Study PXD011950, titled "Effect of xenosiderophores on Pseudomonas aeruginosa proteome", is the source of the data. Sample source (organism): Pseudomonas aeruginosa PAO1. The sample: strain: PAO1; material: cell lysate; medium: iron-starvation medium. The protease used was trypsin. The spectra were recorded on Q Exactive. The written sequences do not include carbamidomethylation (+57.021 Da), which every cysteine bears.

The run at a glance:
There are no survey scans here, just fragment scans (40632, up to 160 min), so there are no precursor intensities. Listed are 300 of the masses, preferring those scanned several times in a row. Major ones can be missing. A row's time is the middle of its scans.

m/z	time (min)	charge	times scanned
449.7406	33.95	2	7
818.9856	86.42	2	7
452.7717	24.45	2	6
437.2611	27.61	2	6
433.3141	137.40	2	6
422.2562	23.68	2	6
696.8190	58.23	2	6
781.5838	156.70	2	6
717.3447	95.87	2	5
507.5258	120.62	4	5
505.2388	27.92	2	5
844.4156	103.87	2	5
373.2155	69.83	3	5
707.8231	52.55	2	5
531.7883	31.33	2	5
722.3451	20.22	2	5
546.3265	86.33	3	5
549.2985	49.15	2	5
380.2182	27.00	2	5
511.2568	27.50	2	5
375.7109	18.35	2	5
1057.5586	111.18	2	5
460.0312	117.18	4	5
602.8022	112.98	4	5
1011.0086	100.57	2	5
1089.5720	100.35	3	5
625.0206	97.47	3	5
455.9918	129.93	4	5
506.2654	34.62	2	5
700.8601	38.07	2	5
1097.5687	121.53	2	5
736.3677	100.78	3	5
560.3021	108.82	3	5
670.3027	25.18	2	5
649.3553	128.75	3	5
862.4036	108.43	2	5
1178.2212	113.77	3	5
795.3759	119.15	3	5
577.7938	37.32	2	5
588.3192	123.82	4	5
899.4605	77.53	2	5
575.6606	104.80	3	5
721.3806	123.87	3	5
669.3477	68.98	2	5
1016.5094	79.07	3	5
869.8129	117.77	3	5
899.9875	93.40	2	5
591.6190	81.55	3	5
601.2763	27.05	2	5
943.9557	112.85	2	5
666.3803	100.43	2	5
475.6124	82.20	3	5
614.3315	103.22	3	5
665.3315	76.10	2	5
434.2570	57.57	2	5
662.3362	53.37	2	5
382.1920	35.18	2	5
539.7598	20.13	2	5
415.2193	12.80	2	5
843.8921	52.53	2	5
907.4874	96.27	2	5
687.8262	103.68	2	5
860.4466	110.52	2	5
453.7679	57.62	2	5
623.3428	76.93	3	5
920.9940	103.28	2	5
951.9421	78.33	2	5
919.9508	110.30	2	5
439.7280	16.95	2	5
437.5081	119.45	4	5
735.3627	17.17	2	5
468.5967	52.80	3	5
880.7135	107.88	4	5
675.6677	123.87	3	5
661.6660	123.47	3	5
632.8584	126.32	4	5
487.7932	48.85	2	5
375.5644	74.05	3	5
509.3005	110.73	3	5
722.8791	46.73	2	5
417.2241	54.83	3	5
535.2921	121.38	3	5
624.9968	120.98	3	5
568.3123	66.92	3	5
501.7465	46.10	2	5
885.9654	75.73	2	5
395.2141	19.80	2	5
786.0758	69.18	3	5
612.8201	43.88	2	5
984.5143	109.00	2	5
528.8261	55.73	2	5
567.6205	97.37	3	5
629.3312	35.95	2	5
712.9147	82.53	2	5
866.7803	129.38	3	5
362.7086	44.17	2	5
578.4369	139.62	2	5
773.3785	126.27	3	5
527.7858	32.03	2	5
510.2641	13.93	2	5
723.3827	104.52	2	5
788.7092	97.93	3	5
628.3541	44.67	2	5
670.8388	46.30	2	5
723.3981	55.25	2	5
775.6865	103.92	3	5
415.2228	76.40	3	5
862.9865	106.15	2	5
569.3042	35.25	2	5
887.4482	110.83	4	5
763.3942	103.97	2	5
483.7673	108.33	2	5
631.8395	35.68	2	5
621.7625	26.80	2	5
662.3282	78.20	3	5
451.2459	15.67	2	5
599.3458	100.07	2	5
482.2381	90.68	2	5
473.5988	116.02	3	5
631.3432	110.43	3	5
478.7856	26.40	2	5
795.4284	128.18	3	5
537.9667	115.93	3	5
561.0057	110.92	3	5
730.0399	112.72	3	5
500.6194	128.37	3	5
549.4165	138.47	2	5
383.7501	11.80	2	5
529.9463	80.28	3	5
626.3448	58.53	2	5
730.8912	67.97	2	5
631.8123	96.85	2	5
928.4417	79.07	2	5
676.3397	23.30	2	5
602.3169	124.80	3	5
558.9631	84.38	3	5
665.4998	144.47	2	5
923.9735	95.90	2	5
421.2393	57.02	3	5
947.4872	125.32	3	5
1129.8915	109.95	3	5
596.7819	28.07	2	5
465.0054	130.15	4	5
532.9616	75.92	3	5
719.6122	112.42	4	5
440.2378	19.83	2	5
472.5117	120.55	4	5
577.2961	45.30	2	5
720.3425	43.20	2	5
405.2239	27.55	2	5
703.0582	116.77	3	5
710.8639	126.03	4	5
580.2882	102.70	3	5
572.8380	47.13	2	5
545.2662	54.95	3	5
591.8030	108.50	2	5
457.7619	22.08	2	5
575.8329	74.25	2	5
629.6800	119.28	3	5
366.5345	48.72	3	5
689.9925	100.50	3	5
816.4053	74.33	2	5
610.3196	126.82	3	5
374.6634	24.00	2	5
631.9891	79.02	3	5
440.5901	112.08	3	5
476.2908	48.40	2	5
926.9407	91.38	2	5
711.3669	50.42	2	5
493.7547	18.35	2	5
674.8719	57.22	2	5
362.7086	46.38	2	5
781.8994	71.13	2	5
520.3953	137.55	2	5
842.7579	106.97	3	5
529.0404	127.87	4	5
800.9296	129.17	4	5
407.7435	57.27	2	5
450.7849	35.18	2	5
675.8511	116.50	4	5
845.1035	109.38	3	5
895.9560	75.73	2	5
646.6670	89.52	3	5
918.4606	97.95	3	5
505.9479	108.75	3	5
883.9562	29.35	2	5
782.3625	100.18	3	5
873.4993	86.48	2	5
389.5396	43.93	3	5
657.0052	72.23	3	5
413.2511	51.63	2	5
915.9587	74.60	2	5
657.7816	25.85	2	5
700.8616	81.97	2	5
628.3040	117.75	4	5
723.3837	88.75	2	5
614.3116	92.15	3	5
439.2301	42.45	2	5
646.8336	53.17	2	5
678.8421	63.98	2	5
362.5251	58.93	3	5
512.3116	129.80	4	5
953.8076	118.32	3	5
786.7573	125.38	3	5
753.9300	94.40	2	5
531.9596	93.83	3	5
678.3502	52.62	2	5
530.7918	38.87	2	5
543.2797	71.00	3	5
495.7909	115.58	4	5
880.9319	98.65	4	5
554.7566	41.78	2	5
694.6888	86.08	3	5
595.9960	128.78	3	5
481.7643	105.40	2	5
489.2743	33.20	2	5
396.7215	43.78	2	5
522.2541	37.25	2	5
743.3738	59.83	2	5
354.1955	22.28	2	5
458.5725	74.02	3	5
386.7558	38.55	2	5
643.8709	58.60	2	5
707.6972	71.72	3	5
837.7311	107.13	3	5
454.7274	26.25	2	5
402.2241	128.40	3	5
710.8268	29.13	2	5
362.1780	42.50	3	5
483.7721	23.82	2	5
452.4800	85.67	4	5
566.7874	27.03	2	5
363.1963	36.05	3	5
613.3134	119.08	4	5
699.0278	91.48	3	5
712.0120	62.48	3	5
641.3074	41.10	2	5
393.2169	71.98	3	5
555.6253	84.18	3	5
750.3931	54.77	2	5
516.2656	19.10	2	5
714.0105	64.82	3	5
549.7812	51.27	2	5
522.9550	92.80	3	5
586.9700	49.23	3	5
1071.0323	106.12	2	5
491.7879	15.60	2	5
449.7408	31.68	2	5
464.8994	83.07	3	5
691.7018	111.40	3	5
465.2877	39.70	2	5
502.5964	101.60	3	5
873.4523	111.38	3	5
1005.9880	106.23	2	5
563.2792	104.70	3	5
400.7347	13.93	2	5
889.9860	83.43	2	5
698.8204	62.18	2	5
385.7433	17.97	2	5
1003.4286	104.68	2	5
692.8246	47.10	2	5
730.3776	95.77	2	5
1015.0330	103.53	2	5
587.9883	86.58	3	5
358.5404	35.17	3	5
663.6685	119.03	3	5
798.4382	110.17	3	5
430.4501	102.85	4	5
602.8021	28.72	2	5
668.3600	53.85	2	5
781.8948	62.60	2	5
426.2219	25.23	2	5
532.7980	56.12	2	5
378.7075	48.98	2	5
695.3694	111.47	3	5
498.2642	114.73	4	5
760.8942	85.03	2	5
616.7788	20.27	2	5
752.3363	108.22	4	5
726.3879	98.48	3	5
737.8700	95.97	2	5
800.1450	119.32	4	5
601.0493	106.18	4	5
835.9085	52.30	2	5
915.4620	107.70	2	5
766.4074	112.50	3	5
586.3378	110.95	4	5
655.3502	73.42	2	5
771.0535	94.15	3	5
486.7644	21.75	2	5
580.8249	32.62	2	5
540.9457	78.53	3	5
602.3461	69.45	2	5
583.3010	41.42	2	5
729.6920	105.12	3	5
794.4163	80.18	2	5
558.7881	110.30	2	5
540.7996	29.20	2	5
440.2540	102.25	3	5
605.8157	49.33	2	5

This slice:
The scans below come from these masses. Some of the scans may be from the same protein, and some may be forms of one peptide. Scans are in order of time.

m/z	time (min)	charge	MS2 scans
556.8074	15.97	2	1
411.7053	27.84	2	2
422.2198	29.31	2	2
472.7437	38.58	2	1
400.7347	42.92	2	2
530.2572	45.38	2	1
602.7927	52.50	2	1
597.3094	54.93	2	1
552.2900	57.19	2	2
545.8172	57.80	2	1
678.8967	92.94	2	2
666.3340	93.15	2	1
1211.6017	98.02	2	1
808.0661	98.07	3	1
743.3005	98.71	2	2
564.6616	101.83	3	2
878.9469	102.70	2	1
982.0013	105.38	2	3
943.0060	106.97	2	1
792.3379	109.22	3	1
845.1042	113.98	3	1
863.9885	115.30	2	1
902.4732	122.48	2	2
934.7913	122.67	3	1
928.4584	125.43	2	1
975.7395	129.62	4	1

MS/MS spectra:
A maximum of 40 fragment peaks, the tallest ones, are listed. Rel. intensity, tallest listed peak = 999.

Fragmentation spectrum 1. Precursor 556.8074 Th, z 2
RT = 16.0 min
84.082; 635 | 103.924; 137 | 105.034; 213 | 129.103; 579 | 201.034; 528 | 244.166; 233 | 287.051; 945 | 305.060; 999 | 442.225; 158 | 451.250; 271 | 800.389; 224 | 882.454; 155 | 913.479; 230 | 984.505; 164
Candidate sequences:
- KALEGNQQPK (90%)
Source protein: Spermidine/putrescine import ATP-binding protein PotA (spuF, Q9I6I9)
Labelled peaks:
  84.082 K-NH3 immonium
  129.103 y1-H2O
  244.166 y2
  913.479 y8
  800.389 y7
  984.505 y9

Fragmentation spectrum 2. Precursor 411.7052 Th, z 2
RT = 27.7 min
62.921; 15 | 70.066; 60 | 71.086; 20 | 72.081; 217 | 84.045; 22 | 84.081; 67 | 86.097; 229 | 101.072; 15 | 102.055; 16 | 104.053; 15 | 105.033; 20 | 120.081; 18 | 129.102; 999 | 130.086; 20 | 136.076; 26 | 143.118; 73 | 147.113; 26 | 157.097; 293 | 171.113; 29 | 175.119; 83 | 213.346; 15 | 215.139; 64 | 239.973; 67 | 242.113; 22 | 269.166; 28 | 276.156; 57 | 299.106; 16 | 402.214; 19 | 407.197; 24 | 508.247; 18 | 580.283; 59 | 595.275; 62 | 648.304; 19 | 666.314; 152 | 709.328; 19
Candidate sequences:
- GVASTMEK (99%)
Source protein: AAA+ ATPase ClpV1 (clpV1, Q9I742)
Labelled peaks:
  129.102 a2
  157.097 b2
  72.081 V immonium
  666.314 y6
  143.118 int. VA-CO
  84.081 K-NH3 immonium
  595.275 y5
  276.156 y2
  171.113 int. VA
  147.113 y1
  407.197 y3
  84.045 E-H2O immonium
  130.086 y1-NH3
  648.304 y6-H2O
  508.247 y4
  102.055 E immonium
  104.053 M immonium

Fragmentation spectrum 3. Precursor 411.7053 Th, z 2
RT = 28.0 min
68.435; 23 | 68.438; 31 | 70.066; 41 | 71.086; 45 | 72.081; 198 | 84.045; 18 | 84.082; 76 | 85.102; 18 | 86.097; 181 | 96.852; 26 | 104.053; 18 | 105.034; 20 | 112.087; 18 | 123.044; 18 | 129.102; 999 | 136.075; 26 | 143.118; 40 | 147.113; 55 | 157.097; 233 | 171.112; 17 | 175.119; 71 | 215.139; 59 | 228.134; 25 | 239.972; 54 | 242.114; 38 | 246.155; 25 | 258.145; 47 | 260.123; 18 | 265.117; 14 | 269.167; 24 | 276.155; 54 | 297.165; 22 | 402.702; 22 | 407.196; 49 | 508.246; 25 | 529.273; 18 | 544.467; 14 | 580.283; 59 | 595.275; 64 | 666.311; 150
Same precursor as scan 2 and at about the same time. The peaks in common include that scan's b2, y1, y2, y3, y4, y5 and y6.
Candidate sequences:
- GVASTMEK (99%)
Source protein: AAA+ ATPase ClpV1 (clpV1, Q9I742)
Labelled peaks:
  129.102 a2
  157.097 b2
  72.081 V immonium
  666.311 y6
  84.082 K-NH3 immonium
  595.275 y5
  147.113 y1
  276.155 y2
  407.196 y3
  258.145 y2-H2O
  143.118 int. VA-CO
  242.114 int. AST-H2O
  228.134 b3
  508.246 y4
  402.702 precursor-H2O²⁺
  260.123 int. AST
  84.045 E-H2O immonium
  104.053 M immonium
  171.112 int. VA

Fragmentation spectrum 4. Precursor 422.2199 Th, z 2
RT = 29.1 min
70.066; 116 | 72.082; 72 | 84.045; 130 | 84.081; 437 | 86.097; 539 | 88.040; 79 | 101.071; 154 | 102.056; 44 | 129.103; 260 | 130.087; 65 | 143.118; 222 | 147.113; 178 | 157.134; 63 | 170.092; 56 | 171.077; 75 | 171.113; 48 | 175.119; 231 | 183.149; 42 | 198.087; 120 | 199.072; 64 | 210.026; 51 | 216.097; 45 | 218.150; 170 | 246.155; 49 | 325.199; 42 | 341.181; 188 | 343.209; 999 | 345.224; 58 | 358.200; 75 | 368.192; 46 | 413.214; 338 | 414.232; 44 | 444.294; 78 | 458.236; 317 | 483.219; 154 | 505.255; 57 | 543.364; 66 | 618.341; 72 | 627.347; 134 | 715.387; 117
Candidate sequences:
- QSGIDPAR (99%)
Source protein: AAA+ ATPase ClpV1 (clpV1, Q9I742)
Labelled peaks:
  343.209 y3
  86.097 L/I immonium
  413.214 precursor-H2O²⁺
  458.236 y4
  175.119 y1
  143.118 int. GI-CO
  101.071 a1
  483.219 b5-H2O
  84.045 Q-NH3 immonium
  198.087 b2-H2O
  70.066 P immonium
  88.040 D immonium
  199.072 b2-NH3
  246.155 y2
  171.113 int. GI
  368.192 b4-H2O
  216.097 b2
  325.199 y3-H2O

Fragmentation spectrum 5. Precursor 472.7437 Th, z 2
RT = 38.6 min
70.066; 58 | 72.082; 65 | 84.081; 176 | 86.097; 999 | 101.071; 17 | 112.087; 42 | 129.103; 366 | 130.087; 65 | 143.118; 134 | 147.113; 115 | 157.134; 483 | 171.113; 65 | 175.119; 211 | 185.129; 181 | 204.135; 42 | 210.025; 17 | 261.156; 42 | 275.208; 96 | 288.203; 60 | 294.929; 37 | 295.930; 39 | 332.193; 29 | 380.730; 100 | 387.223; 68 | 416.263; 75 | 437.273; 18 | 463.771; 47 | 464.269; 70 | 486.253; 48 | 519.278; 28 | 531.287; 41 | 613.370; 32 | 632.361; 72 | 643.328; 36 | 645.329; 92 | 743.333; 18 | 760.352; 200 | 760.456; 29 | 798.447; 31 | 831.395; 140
Candidate sequences:
- LADNDQLR (99%)
Source protein: C4-dicarboxylate ABC transporter substrate-binding protein (PA3848, Q9HXF8)
Labelled peaks:
  86.097 L/I immonium
  157.134 a2
  175.119 y1
  760.352 y6
  185.129 b2
  831.395 y7
  645.329 y5
  416.263 y3
  288.203 y2
  112.087 R-NH3 immonium
  531.287 y4
  743.333 y6-NH3
  101.071 Q immonium

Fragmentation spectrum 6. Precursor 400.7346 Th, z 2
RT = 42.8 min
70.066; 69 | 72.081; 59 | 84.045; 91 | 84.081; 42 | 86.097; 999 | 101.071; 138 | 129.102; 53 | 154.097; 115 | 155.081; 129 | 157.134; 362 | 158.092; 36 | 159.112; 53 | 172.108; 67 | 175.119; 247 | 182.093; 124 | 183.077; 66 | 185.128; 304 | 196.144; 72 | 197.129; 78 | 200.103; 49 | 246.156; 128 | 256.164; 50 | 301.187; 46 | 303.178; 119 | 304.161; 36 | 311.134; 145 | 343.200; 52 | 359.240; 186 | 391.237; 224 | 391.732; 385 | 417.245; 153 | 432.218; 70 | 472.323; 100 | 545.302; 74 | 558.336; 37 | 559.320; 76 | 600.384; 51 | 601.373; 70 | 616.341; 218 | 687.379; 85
Candidate sequences:
- LAALEQR (95%)
Source protein: AAA+ ATPase ClpV1 (clpV1, Q9I742)
Labelled peaks:
  86.097 L/I immonium
  391.732 precursor-H2O²⁺
  157.134 a2
  185.128 b2
  175.119 y1
  616.341 y5
  101.071 Q immonium
  303.178 y2
  84.045 E-H2O immonium
  687.379 y6
  545.302 y4
  432.218 y3
  256.164 b3
  158.092 y1-NH3

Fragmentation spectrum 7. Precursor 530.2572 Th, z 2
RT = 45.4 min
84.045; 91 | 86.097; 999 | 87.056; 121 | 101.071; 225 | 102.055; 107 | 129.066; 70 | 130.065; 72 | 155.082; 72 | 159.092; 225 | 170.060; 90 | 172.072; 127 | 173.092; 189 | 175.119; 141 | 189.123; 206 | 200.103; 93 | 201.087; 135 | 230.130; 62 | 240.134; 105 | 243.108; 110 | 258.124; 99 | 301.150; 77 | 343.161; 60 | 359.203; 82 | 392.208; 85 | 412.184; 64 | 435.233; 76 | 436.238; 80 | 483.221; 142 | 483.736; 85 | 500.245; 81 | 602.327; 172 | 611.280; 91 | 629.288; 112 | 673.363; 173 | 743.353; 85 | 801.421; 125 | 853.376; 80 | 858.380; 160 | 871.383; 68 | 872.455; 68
Candidate sequences:
- QATQAEAGNLG (99%)
Source protein: C4-dicarboxylate ABC transporter substrate-binding protein (PA3848, Q9HXF8)
Labelled peaks:
  86.097 L/I immonium
  101.071 a1
  189.123 y2
  173.092 int. AT
  483.221 b5-NH3
  201.087 int. AE
  172.072 int. GN
  87.056 N immonium
  629.288 b6
  243.108 int. AGN
  102.055 E immonium
  200.103 b2
  611.280 b6-H2O
  84.045 E-H2O immonium
  500.245 b5
  853.376 b9-H2O
  301.150 b3
  155.082 int. AT-H2O
  129.066 int. AG
  871.383 b9
  412.184 b4-NH3
  343.161 y4-NH3

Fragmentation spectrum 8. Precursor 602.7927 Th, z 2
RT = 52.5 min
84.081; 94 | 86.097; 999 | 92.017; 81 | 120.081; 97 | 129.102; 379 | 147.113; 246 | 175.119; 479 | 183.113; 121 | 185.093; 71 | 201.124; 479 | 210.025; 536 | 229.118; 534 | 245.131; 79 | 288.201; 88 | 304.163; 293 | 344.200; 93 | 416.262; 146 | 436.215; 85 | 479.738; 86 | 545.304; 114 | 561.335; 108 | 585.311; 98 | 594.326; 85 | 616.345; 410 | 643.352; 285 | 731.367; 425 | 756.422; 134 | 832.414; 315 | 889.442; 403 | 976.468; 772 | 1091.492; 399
Candidate sequences:
- LDSGTDAEQLR (99%)
Source protein: C4-dicarboxylate ABC transporter substrate-binding protein (PA3848, Q9HXF8)
Labelled peaks:
  86.097 L/I immonium
  976.468 y9
  229.118 b2
  201.124 a2
  175.119 y1
  731.367 y6
  616.345 y5
  889.442 y8
  1091.492 y10
  832.414 y7
  416.262 y3
  545.304 y4
  288.201 y2
  479.738 y9-H2O²⁺
  436.215 y8-H2O²⁺

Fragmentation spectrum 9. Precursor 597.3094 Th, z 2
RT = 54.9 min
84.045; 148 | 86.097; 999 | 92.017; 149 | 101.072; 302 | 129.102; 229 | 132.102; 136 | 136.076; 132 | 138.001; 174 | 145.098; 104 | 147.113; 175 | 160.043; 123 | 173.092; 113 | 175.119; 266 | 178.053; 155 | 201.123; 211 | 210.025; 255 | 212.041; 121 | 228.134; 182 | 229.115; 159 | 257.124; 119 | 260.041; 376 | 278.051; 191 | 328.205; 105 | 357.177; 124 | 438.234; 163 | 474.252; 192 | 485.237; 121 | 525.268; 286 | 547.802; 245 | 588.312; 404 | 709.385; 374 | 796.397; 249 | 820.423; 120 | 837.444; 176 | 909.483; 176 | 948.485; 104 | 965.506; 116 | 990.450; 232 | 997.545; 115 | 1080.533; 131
Candidate sequences:
- LDQQIASYQK (99%)
Source protein: Probable chemotaxis transducer (wspA, Q9HXT3)
Labelled peaks:
  86.097 L/I immonium
  588.312 precursor-H2O²⁺
  709.385 y6
  101.072 Q immonium
  525.268 y4
  129.102 y1-H2O
  201.123 a2
  474.252 y8-H2O²⁺
  837.444 y7
  147.113 y1
  438.234 y3
  229.115 b2
  84.045 Q-NH3 immonium
  136.076 Y immonium
  1080.533 y9
  357.177 b3
  485.237 b4
  820.423 y7-NH3
  257.124 int. QQ
  965.506 y8
  948.485 y8-NH3

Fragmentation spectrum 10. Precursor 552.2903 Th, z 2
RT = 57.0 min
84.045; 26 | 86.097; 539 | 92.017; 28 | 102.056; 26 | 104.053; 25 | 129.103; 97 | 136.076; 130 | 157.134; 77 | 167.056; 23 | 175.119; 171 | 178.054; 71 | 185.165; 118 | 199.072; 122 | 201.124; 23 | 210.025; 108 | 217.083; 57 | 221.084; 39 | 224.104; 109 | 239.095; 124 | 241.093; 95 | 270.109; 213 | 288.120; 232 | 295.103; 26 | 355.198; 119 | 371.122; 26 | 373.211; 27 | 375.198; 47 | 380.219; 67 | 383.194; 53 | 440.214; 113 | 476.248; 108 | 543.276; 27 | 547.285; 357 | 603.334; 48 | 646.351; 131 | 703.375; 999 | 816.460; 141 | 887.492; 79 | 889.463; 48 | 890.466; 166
Candidate sequences:
- ESAIGVATAER (99%)
Source protein: AAA+ ATPase ClpV1 (clpV1, Q9I742)
Labelled peaks:
  703.375 y7
  86.097 L/I immonium
  547.285 y5
  288.120 b3
  270.109 b3-H2O
  175.119 y1
  816.460 y8
  646.351 y6
  199.072 b2-H2O
  440.214 b5-H2O
  476.248 y4
  887.492 y9
  217.083 b2
  383.194 b4-H2O
  375.198 y3
  84.045 E-H2O immonium
  102.056 a1

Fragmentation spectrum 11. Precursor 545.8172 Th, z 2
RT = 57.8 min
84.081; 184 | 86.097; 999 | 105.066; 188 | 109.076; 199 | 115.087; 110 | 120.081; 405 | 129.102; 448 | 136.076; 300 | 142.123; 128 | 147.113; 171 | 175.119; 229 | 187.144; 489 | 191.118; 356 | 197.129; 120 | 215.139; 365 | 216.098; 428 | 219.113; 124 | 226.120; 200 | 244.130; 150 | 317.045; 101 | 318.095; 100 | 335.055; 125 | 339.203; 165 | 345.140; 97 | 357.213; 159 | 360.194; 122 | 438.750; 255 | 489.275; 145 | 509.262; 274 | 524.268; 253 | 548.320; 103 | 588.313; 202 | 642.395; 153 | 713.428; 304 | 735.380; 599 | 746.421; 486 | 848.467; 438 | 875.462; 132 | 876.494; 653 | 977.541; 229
Candidate sequences:
- ITYALRPEK (99%)
Source protein: Spermidine/putrescine import ATP-binding protein PotA (spuF, Q9I6I9)
Labelled peaks:
  86.097 L/I immonium
  876.494 y7
  187.144 a2
  129.102 y1-H2O
  215.139 b2
  713.428 y6
  136.076 Y immonium
  438.750 y7²⁺
  977.541 y8
  84.081 K-NH3 immonium
  147.113 y1
  642.395 y5
  489.275 y8²⁺
  360.194 b3-H2O
  197.129 b2-H2O
Likely co-fragmented peptide: DKLFVQEGR, charge 2, m/z 546.30; its peaks: y1 175.119, b2 244.130, b3 357.213, y5 588.313, y6 735.380, y7 848.467

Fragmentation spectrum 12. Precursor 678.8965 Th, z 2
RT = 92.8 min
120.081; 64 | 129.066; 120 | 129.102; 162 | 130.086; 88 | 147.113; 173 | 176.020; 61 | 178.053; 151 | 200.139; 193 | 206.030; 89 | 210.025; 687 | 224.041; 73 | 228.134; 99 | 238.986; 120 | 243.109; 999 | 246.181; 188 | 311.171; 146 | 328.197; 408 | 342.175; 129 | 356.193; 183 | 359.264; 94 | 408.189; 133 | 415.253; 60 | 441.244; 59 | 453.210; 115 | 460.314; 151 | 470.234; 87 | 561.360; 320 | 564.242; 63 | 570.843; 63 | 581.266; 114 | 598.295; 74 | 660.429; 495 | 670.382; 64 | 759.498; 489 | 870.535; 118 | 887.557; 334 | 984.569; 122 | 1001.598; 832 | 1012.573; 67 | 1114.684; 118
Candidate sequences:
- AGNINQVVTTIVK (99%)
Source protein: Probable chemotaxis transducer (wspA, Q9HXT3)
Labelled peaks:
  243.109 b3
  1001.598 y9
  660.429 y6
  759.498 y7
  328.197 a4
  887.557 y8
  561.360 y5
  200.139 int. NI-CO
  246.181 y2
  356.193 b4
  147.113 y1
  129.102 y1-H2O
  460.314 y4
  342.175 int. NIN
  984.569 y9-NH3
  129.066 b2
  870.535 y8-NH3
  1114.684 y10
  453.210 b5-NH3
  581.266 b6-NH3
  228.134 int. NI
  359.264 y3
  130.086 y1-NH3
  470.234 b5
  598.295 b6
  670.382 precursor-NH3²⁺
  415.253 int. VTTI
  441.244 int. NQVV

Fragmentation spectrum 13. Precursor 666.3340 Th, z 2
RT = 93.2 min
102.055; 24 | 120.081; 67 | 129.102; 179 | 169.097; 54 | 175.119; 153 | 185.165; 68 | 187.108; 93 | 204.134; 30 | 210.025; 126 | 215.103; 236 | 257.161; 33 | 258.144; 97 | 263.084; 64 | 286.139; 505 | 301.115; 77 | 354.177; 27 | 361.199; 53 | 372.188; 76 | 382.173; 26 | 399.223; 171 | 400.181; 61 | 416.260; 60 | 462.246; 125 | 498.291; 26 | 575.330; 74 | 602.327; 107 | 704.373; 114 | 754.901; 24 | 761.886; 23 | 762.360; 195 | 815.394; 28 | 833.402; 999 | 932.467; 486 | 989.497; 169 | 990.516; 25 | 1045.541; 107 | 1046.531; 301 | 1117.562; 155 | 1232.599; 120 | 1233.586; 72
Candidate sequences:
- VDAGGVEEITWR (99%)
Source protein: Uncharacterized protein (PA1160, Q9I4H7)
Labelled peaks:
  286.139 b3
  1046.531 y9
  215.103 b2
  989.497 y8
  1117.562 y10
  175.119 y1
  462.246 y3
  1232.599 y11
  704.373 y5
  258.144 a3
  187.108 a2
  301.115 int. DAGG
  372.188 a5
  575.330 y4
  400.181 b5
  361.199 y2
  815.394 y6-H2O
  382.173 b5-H2O
  102.055 E immonium

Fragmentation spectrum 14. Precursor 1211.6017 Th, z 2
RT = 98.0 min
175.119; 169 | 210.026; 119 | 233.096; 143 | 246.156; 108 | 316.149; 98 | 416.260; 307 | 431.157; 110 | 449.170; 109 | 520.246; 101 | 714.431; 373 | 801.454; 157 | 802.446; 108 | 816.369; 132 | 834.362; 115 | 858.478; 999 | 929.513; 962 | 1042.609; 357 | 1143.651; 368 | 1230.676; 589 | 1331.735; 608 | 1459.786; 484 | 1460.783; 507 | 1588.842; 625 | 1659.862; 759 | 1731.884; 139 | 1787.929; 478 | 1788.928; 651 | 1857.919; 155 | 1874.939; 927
Candidate sequences:
- TMSEVSGAAEQTSTLAGSGQLGLAR (99%)
Source protein: Probable chemotaxis transducer (wspA, Q9HXT3)
Labelled peaks:
  858.478 y9
  929.513 y10
  1874.939 y20
  1659.862 y17
  1788.928 y19 13C
  1588.842 y16
  1331.735 y14
  1230.676 y13
  1460.783 y15 13C
  1459.786 y15
  1787.929 y19
  714.431 y7
  1143.651 y12
  1042.609 y11
  416.260 y4
  175.119 y1
  801.454 y8
  1857.919 y20-NH3
  233.096 b2
  816.369 b9-H2O
  834.362 b9
  431.157 b4-H2O
  449.170 b4
  246.156 y2
  316.149 int. SEV

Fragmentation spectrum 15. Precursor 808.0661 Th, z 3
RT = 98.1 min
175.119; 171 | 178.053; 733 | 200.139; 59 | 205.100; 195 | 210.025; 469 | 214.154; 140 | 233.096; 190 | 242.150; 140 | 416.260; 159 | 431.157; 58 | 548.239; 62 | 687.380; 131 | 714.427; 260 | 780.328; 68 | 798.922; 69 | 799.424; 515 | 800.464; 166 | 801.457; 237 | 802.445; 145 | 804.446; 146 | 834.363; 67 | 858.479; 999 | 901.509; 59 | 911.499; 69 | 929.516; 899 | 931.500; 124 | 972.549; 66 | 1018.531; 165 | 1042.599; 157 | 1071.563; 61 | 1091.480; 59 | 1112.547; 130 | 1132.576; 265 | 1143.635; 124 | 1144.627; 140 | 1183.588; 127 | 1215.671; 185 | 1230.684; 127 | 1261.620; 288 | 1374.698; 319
The same neutral mass as scan 14, in a different charge state and at about the same time. Recurring here: scan 14's y4, y7, y8, y9, y10, y11, y12 and y13.
Candidate sequences:
- TMSEVSGAAEQTSTLAGSGQLGLAR (99%)
Source protein: Probable chemotaxis transducer (wspA, Q9HXT3)
Labelled peaks:
  858.479 y9
  929.516 y10
  714.427 y7
  801.457 y8
  205.100 a2
  233.096 b2
  175.119 y1
  416.260 y4
  1042.599 y11
  242.150 int. QL
  214.154 int. QL-CO
  1230.684 y13
  1143.635 y12
  911.499 y10-H2O
  834.363 b9
  548.239 b5
  431.157 b4-H2O

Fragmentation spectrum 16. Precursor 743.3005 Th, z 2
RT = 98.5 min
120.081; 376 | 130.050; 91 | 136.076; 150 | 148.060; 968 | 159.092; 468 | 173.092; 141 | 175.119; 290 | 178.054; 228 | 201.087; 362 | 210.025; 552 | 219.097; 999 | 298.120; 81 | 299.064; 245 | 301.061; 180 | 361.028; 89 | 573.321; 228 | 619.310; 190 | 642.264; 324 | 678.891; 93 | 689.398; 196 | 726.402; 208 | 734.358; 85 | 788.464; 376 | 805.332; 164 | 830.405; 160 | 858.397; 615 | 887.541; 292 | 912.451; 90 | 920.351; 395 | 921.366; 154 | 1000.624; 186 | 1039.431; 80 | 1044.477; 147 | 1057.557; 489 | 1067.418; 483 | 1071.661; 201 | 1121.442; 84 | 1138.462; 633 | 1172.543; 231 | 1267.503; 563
Candidate sequences:
- DNQFHYDFAEAE (99%)
Source protein: AAA+ ATPase ClpV1 (clpV1, Q9I742)
Labelled peaks:
  219.097 y2
  148.060 y1
  1138.462 b9
  1267.503 b10
  1067.418 b8
  920.351 b7
  120.081 F immonium
  201.087 y2-H2O
  642.264 b5
  805.332 b6
  136.076 Y immonium
  130.050 y1-H2O
  1121.442 b9-NH3
  1039.431 a8

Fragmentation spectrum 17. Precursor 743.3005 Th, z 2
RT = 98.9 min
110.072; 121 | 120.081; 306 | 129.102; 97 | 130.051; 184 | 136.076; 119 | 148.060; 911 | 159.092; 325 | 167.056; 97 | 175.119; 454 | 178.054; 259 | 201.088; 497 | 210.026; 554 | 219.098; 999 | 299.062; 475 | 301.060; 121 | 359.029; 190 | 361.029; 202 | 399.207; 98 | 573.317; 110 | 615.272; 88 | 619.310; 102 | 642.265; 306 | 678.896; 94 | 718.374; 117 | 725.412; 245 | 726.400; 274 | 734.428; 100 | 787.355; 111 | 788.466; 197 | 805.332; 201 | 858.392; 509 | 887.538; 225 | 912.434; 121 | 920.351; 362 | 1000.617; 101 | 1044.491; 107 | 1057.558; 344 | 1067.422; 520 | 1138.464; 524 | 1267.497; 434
The same precursor as scan 16 and at about the same time. Shared peaks include that scan's b5, b6, b7, b8, b9, b10, y1 and y2.
Candidate sequences:
- DNQFHYDFAEAE (99%)
Source protein: AAA+ ATPase ClpV1 (clpV1, Q9I742)
Labelled peaks:
  219.098 y2
  148.060 y1
  1138.464 b9
  1067.422 b8
  201.088 y2-H2O
  1267.497 b10
  920.351 b7
  642.265 b5
  120.081 F immonium
  805.332 b6
  130.051 y1-H2O
  110.072 H immonium
  136.076 Y immonium

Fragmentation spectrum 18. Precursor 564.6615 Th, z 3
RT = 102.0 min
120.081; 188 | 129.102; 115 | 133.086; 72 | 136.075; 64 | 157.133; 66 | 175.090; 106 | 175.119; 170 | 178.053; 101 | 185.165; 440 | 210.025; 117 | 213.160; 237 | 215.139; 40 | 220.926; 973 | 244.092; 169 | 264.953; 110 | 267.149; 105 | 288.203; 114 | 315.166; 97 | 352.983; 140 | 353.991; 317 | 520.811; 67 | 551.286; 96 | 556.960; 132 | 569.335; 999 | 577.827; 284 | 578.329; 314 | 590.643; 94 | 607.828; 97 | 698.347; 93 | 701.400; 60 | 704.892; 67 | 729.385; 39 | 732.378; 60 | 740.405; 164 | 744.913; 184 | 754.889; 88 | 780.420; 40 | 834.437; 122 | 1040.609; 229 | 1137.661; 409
Candidate sequences:
- IVAGDVPPALKDVELR (90%)
Source protein: AAA+ ATPase ClpV1 (clpV1, Q9I742)
Labelled peaks:
  569.335 y10²⁺
  185.165 a2
  1137.661 y10
  213.160 b2
  1040.609 y9
  175.119 y1
  244.092 int. AGD
  740.405 y14²⁺
  288.203 y2
  704.892 y13²⁺
  520.811 y9²⁺

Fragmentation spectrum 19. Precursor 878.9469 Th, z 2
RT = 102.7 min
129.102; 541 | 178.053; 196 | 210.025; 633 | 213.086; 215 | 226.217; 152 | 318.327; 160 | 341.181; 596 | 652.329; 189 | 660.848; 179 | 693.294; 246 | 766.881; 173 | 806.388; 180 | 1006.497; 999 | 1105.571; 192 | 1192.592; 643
Candidate sequences:
- [Gln->pyro-Glu]-QLPDKSVSLLDTACAR (90%)
Source protein: AAA+ ATPase ClpV1 (clpV1, Q9I742)
Labelled peaks:
  1006.497 y9
  1192.592 y11
  341.181 int. PDK
  693.294 y6
  213.086 int. PD
  1105.571 y10
  652.329 b6
  806.388 y7
  660.848 y12²⁺
  766.881 y14²⁺

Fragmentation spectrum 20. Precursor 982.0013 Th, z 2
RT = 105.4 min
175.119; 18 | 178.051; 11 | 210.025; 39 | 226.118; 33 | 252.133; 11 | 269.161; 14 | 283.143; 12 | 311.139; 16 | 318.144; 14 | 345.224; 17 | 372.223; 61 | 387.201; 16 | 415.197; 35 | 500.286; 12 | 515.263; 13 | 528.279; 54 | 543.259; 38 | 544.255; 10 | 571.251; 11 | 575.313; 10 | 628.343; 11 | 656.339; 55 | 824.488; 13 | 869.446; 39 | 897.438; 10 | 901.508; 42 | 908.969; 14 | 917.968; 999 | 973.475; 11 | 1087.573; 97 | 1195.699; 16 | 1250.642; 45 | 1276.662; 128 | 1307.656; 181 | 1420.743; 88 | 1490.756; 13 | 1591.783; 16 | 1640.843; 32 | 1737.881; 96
Candidate sequences:
- GAPPGYIGYGEGGVLTEAVR (99%)
Source protein: AAA+ ATPase ClpV1 (clpV1, Q9I742)
Labelled peaks:
  917.968 y18²⁺
  1307.656 y13
  1087.573 y11
  1737.881 y17
  1420.743 y14
  656.339 b7
  528.279 int. PPGYI
  1250.642 y12
  901.508 y9
  869.446 y17²⁺
  543.259 b6
  415.197 int. PPGY
  226.118 b3
  175.119 y1
  345.224 y3
  908.969 y18-H2O²⁺
  318.144 int. PGY
  515.263 a6
  628.343 a7
  252.133 int. PPG
  575.313 y5

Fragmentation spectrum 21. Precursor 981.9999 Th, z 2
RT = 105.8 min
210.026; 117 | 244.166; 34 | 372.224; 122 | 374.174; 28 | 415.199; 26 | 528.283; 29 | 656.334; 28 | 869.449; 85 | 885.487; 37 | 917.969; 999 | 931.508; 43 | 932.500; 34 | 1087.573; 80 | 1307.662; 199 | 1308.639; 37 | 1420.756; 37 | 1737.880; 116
The same precursor as scan 20 and at about the same time. Shared peaks include scan 20's b7, y11, y13, y14, y17, y17²⁺ and y18²⁺.
Candidate sequences:
- GAPPGYIGYGEGGVLTEAVR (90%)
Source protein: AAA+ ATPase ClpV1 (clpV1, Q9I742)
Labelled peaks:
  917.969 y18²⁺
  1307.662 y13
  1737.880 y17
  869.449 y17²⁺
  1087.573 y11
  1420.756 y14
  528.283 int. PPGYI
  656.334 b7
  415.199 int. PPGY

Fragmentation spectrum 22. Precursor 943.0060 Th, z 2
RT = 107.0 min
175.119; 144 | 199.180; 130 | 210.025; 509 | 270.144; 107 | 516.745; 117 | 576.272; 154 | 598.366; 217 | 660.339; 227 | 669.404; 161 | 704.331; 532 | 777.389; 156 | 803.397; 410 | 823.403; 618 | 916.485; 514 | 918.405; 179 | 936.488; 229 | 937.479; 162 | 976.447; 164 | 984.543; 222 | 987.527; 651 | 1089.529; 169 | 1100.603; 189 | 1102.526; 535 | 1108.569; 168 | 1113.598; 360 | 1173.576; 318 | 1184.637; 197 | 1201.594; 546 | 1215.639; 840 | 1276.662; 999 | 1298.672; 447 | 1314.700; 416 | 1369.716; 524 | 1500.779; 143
Candidate sequences:
- LLGTGEVDIALVQSGQER (99%)
Source protein: C4-dicarboxylate ABC transporter substrate-binding protein (PA3848, Q9HXF8)
Labelled peaks:
  1215.639 y11
  987.527 y9
  704.331 y6
  916.485 y8
  1314.700 y12
  803.397 y7
  1100.603 y10
  576.272 y5
  175.119 y1
  1500.779 y14
  199.180 a2

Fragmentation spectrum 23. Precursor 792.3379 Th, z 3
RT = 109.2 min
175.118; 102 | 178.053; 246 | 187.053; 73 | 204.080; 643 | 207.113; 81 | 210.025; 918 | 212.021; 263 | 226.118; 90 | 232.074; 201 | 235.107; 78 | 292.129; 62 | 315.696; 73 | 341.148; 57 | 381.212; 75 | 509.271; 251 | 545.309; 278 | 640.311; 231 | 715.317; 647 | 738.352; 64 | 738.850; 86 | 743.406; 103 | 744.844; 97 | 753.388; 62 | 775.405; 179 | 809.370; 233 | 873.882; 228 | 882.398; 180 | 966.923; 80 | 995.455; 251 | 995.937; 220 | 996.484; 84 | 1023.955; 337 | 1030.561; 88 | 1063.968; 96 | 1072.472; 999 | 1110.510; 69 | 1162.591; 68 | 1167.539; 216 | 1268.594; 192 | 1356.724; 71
Candidate sequences:
- CAPGGWEENQGEEDADRWLR (90%)
Source protein: Uncharacterized protein (PA1160, Q9I4H7)
Labelled peaks:
  1072.472 y18²⁺
  715.317 y18³⁺
  204.080 a2
  1023.955 y17²⁺
  809.370 y13²⁺
  873.882 y14²⁺
  232.074 b2
  175.118 y1
  744.844 y12²⁺
  1063.968 y18-NH3²⁺
  226.118 int. APG
  966.923 y15²⁺
  315.696 y4²⁺
Likely co-fragmented peptide: YAGSFGAIDPQTGDGGQLMGAAYK, charge 3, m/z 792.37; its peaks: b2 235.107, b3 292.129, y3 381.212, y5 509.271, y6 640.311, b9 882.398, y12 1167.539, y13 1268.594

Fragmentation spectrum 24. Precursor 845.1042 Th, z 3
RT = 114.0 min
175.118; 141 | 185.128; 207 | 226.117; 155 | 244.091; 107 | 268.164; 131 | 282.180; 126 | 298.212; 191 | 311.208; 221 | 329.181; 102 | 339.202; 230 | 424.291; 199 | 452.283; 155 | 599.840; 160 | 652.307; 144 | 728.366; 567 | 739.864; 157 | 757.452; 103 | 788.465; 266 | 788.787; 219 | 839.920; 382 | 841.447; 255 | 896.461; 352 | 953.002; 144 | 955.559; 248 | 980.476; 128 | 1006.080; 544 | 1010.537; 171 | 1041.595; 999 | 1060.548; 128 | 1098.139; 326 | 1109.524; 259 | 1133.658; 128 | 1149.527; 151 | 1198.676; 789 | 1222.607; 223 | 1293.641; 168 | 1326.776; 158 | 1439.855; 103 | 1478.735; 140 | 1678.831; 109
Candidate sequences:
- VADQTNLLSLNAAIEAEKAGEYGR (90%)
Source protein: Probable chemotaxis transducer (wspA, Q9HXT3)
Labelled peaks:
  839.920 y16²⁺
  896.461 y17²⁺
  1109.524 y10
  1222.607 y11
  1293.641 y12
  739.864 y14²⁺
  953.002 y18²⁺
  652.307 y6
  175.118 y1
  1478.735 y14
  980.476 y9
  1060.548 y20²⁺
  1678.831 y16
  329.181 int. TNL
Likely co-fragmented peptide: LGPALATGNSVILKPSEKSPLTAIR, charge 3, m/z 845.16; its peaks: b3 268.164, b4 339.202, b5 452.283, y7 757.452, y11 1198.676, y12 1326.776, y13 1439.855

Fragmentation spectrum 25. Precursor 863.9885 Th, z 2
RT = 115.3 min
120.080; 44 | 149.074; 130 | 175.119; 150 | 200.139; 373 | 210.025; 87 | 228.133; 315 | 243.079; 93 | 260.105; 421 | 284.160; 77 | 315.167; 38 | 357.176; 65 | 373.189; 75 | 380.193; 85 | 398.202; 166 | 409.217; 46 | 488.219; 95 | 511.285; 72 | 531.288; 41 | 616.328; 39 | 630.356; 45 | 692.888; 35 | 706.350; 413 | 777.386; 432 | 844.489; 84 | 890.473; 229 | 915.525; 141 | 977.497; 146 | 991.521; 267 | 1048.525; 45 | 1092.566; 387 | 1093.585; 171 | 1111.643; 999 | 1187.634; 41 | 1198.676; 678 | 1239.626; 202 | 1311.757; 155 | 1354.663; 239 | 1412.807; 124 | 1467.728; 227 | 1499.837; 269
Candidate sequences:
- NISTLSPVATLVINER (99%)
Source protein: C4-dicarboxylate ABC transporter substrate-binding protein (PA3848, Q9HXF8)
Labelled peaks:
  1111.643 y10
  1198.676 y11
  200.139 a2
  228.133 b2
  1499.837 y14
  398.202 b4-H2O
  1311.757 y12
  175.119 y1
  915.525 y8
  1412.807 y13
  844.489 y7
  284.160 int. SPV
  511.285 b5-H2O
  357.176 int. INE
  630.356 y5
  531.288 y4
  616.328 b6
  315.167 b3
Likely co-fragmented peptide: MQLDFTTIAPAEAYR, charge 2, m/z 863.93; its peaks: b2 260.105, b3 373.189, y3 409.217, b4 488.219, y6 706.350, y7 777.386, y8 890.473, y9 991.521, y10 1092.566, y11 1239.626, y12 1354.663

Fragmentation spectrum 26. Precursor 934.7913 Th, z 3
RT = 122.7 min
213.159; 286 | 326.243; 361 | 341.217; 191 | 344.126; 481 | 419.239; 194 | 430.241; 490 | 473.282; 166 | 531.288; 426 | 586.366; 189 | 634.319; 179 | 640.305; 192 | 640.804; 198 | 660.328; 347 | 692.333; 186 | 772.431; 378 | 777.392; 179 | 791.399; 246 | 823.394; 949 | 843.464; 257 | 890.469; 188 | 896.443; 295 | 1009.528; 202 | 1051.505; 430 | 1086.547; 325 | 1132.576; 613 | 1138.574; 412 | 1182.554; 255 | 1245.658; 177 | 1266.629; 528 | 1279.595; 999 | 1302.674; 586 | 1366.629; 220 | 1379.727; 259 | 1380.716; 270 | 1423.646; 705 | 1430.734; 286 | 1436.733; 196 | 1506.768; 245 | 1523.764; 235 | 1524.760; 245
Candidate sequences:
- IAIMHLGCIEQIGSPMDIYETPASR (99%)
Source protein: Spermidine/putrescine import ATP-binding protein PotA (spuF, Q9I6I9)
Labelled peaks:
  1279.595 y11
  823.394 y7
  1423.646 y13
  1266.629 b11
  430.241 y4
  344.126 int. PMD
  1051.505 y9
  531.288 y5
  1138.574 b10
  660.328 y6
  896.443 b8
  1379.727 b12
  1182.554 y10
  1506.768 b14-NH3
  1524.760 b14 13C
  1523.764 b14
  1366.629 y12
  1009.528 b9
  640.804 y11²⁺ 13C
  1436.733 b13
  640.305 y11²⁺
Likely co-fragmented peptide: NLIEAVQQTGGAAGLTAAVDRPDSTLVGADAGELAGLGR, charge 4, m/z 934.49; its peaks: b3 341.217, y5 473.282, y6 586.366, y8 772.431, y9 843.464, y12 1086.547

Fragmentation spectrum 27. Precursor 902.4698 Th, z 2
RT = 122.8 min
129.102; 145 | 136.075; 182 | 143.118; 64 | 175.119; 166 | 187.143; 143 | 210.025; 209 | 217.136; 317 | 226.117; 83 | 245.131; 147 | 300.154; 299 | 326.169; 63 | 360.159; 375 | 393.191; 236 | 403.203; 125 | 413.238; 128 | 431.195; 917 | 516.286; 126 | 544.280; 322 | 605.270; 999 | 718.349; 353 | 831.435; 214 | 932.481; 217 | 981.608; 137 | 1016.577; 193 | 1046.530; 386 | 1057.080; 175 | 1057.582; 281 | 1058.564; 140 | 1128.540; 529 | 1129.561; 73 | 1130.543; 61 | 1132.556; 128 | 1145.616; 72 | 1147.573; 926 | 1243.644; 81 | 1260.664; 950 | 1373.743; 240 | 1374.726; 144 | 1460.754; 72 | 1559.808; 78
Candidate sequences:
- MIDAILTNTLLPDMSR (99%)
Source protein: AAA+ ATPase ClpV1 (clpV1, Q9I742)
Labelled peaks:
  605.270 y5
  1260.664 y11
  1147.573 y10
  431.195 b4
  1046.530 y9
  360.159 b3
  718.349 y6
  544.280 b5
  217.136 a2
  300.154 int. IDA
  1373.743 y12
  393.191 y3
  932.481 y8
  831.435 y7
  175.119 y1
  245.131 b2
  413.238 int. IDAI
  516.286 a5
  403.203 a4
  1243.644 y11-NH3
  1559.808 y14
  1129.561 y10-H2O
  326.169 int. LPD
  1130.543 y10-NH3

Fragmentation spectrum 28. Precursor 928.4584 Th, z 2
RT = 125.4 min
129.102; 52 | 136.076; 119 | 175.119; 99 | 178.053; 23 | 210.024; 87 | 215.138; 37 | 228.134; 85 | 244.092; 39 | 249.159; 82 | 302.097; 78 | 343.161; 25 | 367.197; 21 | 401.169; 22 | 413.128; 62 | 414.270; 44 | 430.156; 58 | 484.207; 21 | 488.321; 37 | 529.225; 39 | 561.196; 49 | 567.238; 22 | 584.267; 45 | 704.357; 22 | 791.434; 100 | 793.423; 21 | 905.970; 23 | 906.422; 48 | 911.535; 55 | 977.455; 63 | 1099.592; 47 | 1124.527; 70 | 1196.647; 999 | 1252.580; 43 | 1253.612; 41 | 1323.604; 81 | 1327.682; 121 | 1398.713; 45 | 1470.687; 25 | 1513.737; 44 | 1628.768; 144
Candidate sequences:
- VQDDAMPGMYFITLVR (99%)
Source protein: Probable chemotaxis transducer (wspA, Q9HXT3)
Labelled peaks:
  1196.647 y10
  1628.768 y14
  1327.682 y11
  136.076 Y immonium
  175.119 y1
  228.134 b2
  302.097 int. DDA
  430.156 int. QDDA
  911.535 y7
  1099.592 y9
  1398.713 y12
  1513.737 y13
  244.092 int. QD
  529.225 b5
  488.321 y4
  215.138 int. IT
  343.161 b3
Likely co-fragmented peptide: ELAAFAQFASDLDEATR, charge 2, m/z 927.95; its peaks: y6 704.357, y9 977.455, y10 1124.527, y11 1252.580, y13 1470.687

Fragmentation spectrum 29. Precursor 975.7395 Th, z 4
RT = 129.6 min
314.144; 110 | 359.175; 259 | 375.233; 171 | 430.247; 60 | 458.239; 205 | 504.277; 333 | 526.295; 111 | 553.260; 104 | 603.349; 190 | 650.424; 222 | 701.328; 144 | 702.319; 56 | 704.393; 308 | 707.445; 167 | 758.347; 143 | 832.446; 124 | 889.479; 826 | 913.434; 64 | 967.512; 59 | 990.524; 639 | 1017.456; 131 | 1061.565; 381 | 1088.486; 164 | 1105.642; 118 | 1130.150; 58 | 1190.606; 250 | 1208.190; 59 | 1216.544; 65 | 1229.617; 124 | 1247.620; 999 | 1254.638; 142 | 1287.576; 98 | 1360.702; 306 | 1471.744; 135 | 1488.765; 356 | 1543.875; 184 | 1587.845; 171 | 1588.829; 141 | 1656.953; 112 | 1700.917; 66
Candidate sequences:
- VQMVNEGMQAQATGAEQINQALVQLGEATGQTVESLR (99%)
Source protein: Probable chemotaxis transducer (wspA, Q9HXT3)
Labelled peaks:
  1247.620 y12
  889.479 y8
  990.524 y9
  1061.565 y10
  1488.765 y14
  504.277 y4
  704.393 y6
  1360.702 y13
  359.175 b3
  1190.606 y11
  458.239 b4
  603.349 y5
  375.233 y3
  1587.845 y15
  1088.486 b10
  701.328 b6
  758.347 b7
  1471.744 y14-NH3
  1017.456 b9
  1229.617 y12-H2O
  832.446 y7
  314.144 int. NQA
  1287.576 b12
  1700.917 y16
  1216.544 b11
  430.247 a4

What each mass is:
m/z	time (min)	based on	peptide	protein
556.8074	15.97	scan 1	KALEGNQQPK	spuF
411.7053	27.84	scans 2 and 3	GVASTMEK	clpV1
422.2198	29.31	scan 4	QSGIDPAR	clpV1
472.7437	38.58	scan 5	LADNDQLR	C4-dicarboxylate ABC transporter substrate-binding protein (Q9HXF8)
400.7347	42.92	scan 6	LAALEQR	clpV1
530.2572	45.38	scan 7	QATQAEAGNLG	C4-dicarboxylate ABC transporter substrate-binding protein (Q9HXF8)
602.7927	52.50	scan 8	LDSGTDAEQLR	C4-dicarboxylate ABC transporter substrate-binding protein (Q9HXF8)
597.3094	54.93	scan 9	LDQQIASYQK	wspA
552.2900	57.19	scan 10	ESAIGVATAER	clpV1
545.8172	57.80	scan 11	ITYALRPEK	spuF
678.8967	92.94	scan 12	AGNINQVVTTIVK	wspA
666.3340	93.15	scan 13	VDAGGVEEITWR	Uncharacterized protein (Q9I4H7)
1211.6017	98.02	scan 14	TMSEVSGAAEQTSTLAGSGQLGLAR	wspA
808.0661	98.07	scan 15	TMSEVSGAAEQTSTLAGSGQLGLAR	wspA
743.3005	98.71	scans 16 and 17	DNQFHYDFAEAE	clpV1
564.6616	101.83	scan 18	IVAGDVPPALKDVELR	clpV1
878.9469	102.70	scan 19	[Gln->pyro-Glu]-QLPDKSVSLLDTACAR	clpV1
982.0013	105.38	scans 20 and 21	GAPPGYIGYGEGGVLTEAVR	clpV1
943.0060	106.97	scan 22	LLGTGEVDIALVQSGQER	C4-dicarboxylate ABC transporter substrate-binding protein (Q9HXF8)
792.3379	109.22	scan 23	CAPGGWEENQGEEDADRWLR	Uncharacterized protein (Q9I4H7)
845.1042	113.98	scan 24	VADQTNLLSLNAAIEAEKAGEYGR	wspA
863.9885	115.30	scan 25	NISTLSPVATLVINER	C4-dicarboxylate ABC transporter substrate-binding protein (Q9HXF8)
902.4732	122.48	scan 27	MIDAILTNTLLPDMSR	clpV1
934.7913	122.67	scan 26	IAIMHLGCIEQIGSPMDIYETPASR	spuF
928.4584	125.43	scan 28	VQDDAMPGMYFITLVR	wspA
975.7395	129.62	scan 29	VQMVNEGMQAQATGAEQINQALVQLGEATGQTVESLR	wspA

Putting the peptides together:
- Scans 1, 11 and 26: 3 peptides of Spermidine/putrescine import ATP-binding protein PotA (spuF, Q9I6I9). These scans cover residues 10-19, 223-247 and 297-305 of its 384 residues.
- Scans 2, 3, 4, 6, 10, 16, 17, 18, 19, 20, 21 and 27: 9 peptides of AAA+ ATPase ClpV1 (clpV1, Q9I742). These scans cover residues 59-66, 254-269, 383-390, 416-431, 463-473, 488-494, 683-702, 855-870 and 891-902 of its 902 residues.
- Scans 5, 7, 8, 22 and 25: 5 peptides of C4-dicarboxylate ABC transporter substrate-binding protein (PA3848, Q9HXF8). These scans cover residues 88-105, 212-219, 256-271, 384-394 and 441-451 of its 451 residues.
- Scans 9, 12, 14, 15, 24, 28 and 29: 6 peptides of Probable chemotaxis transducer (wspA, Q9HXT3). These scans cover residues 42-57, 94-103, 319-343, 369-405 and 481-517 of its 542 residues.
- Scans 13 and 23: 2 peptides of Uncharacterized protein (PA1160, Q9I4H7). These scans cover residues 94-125 of its 127 residues.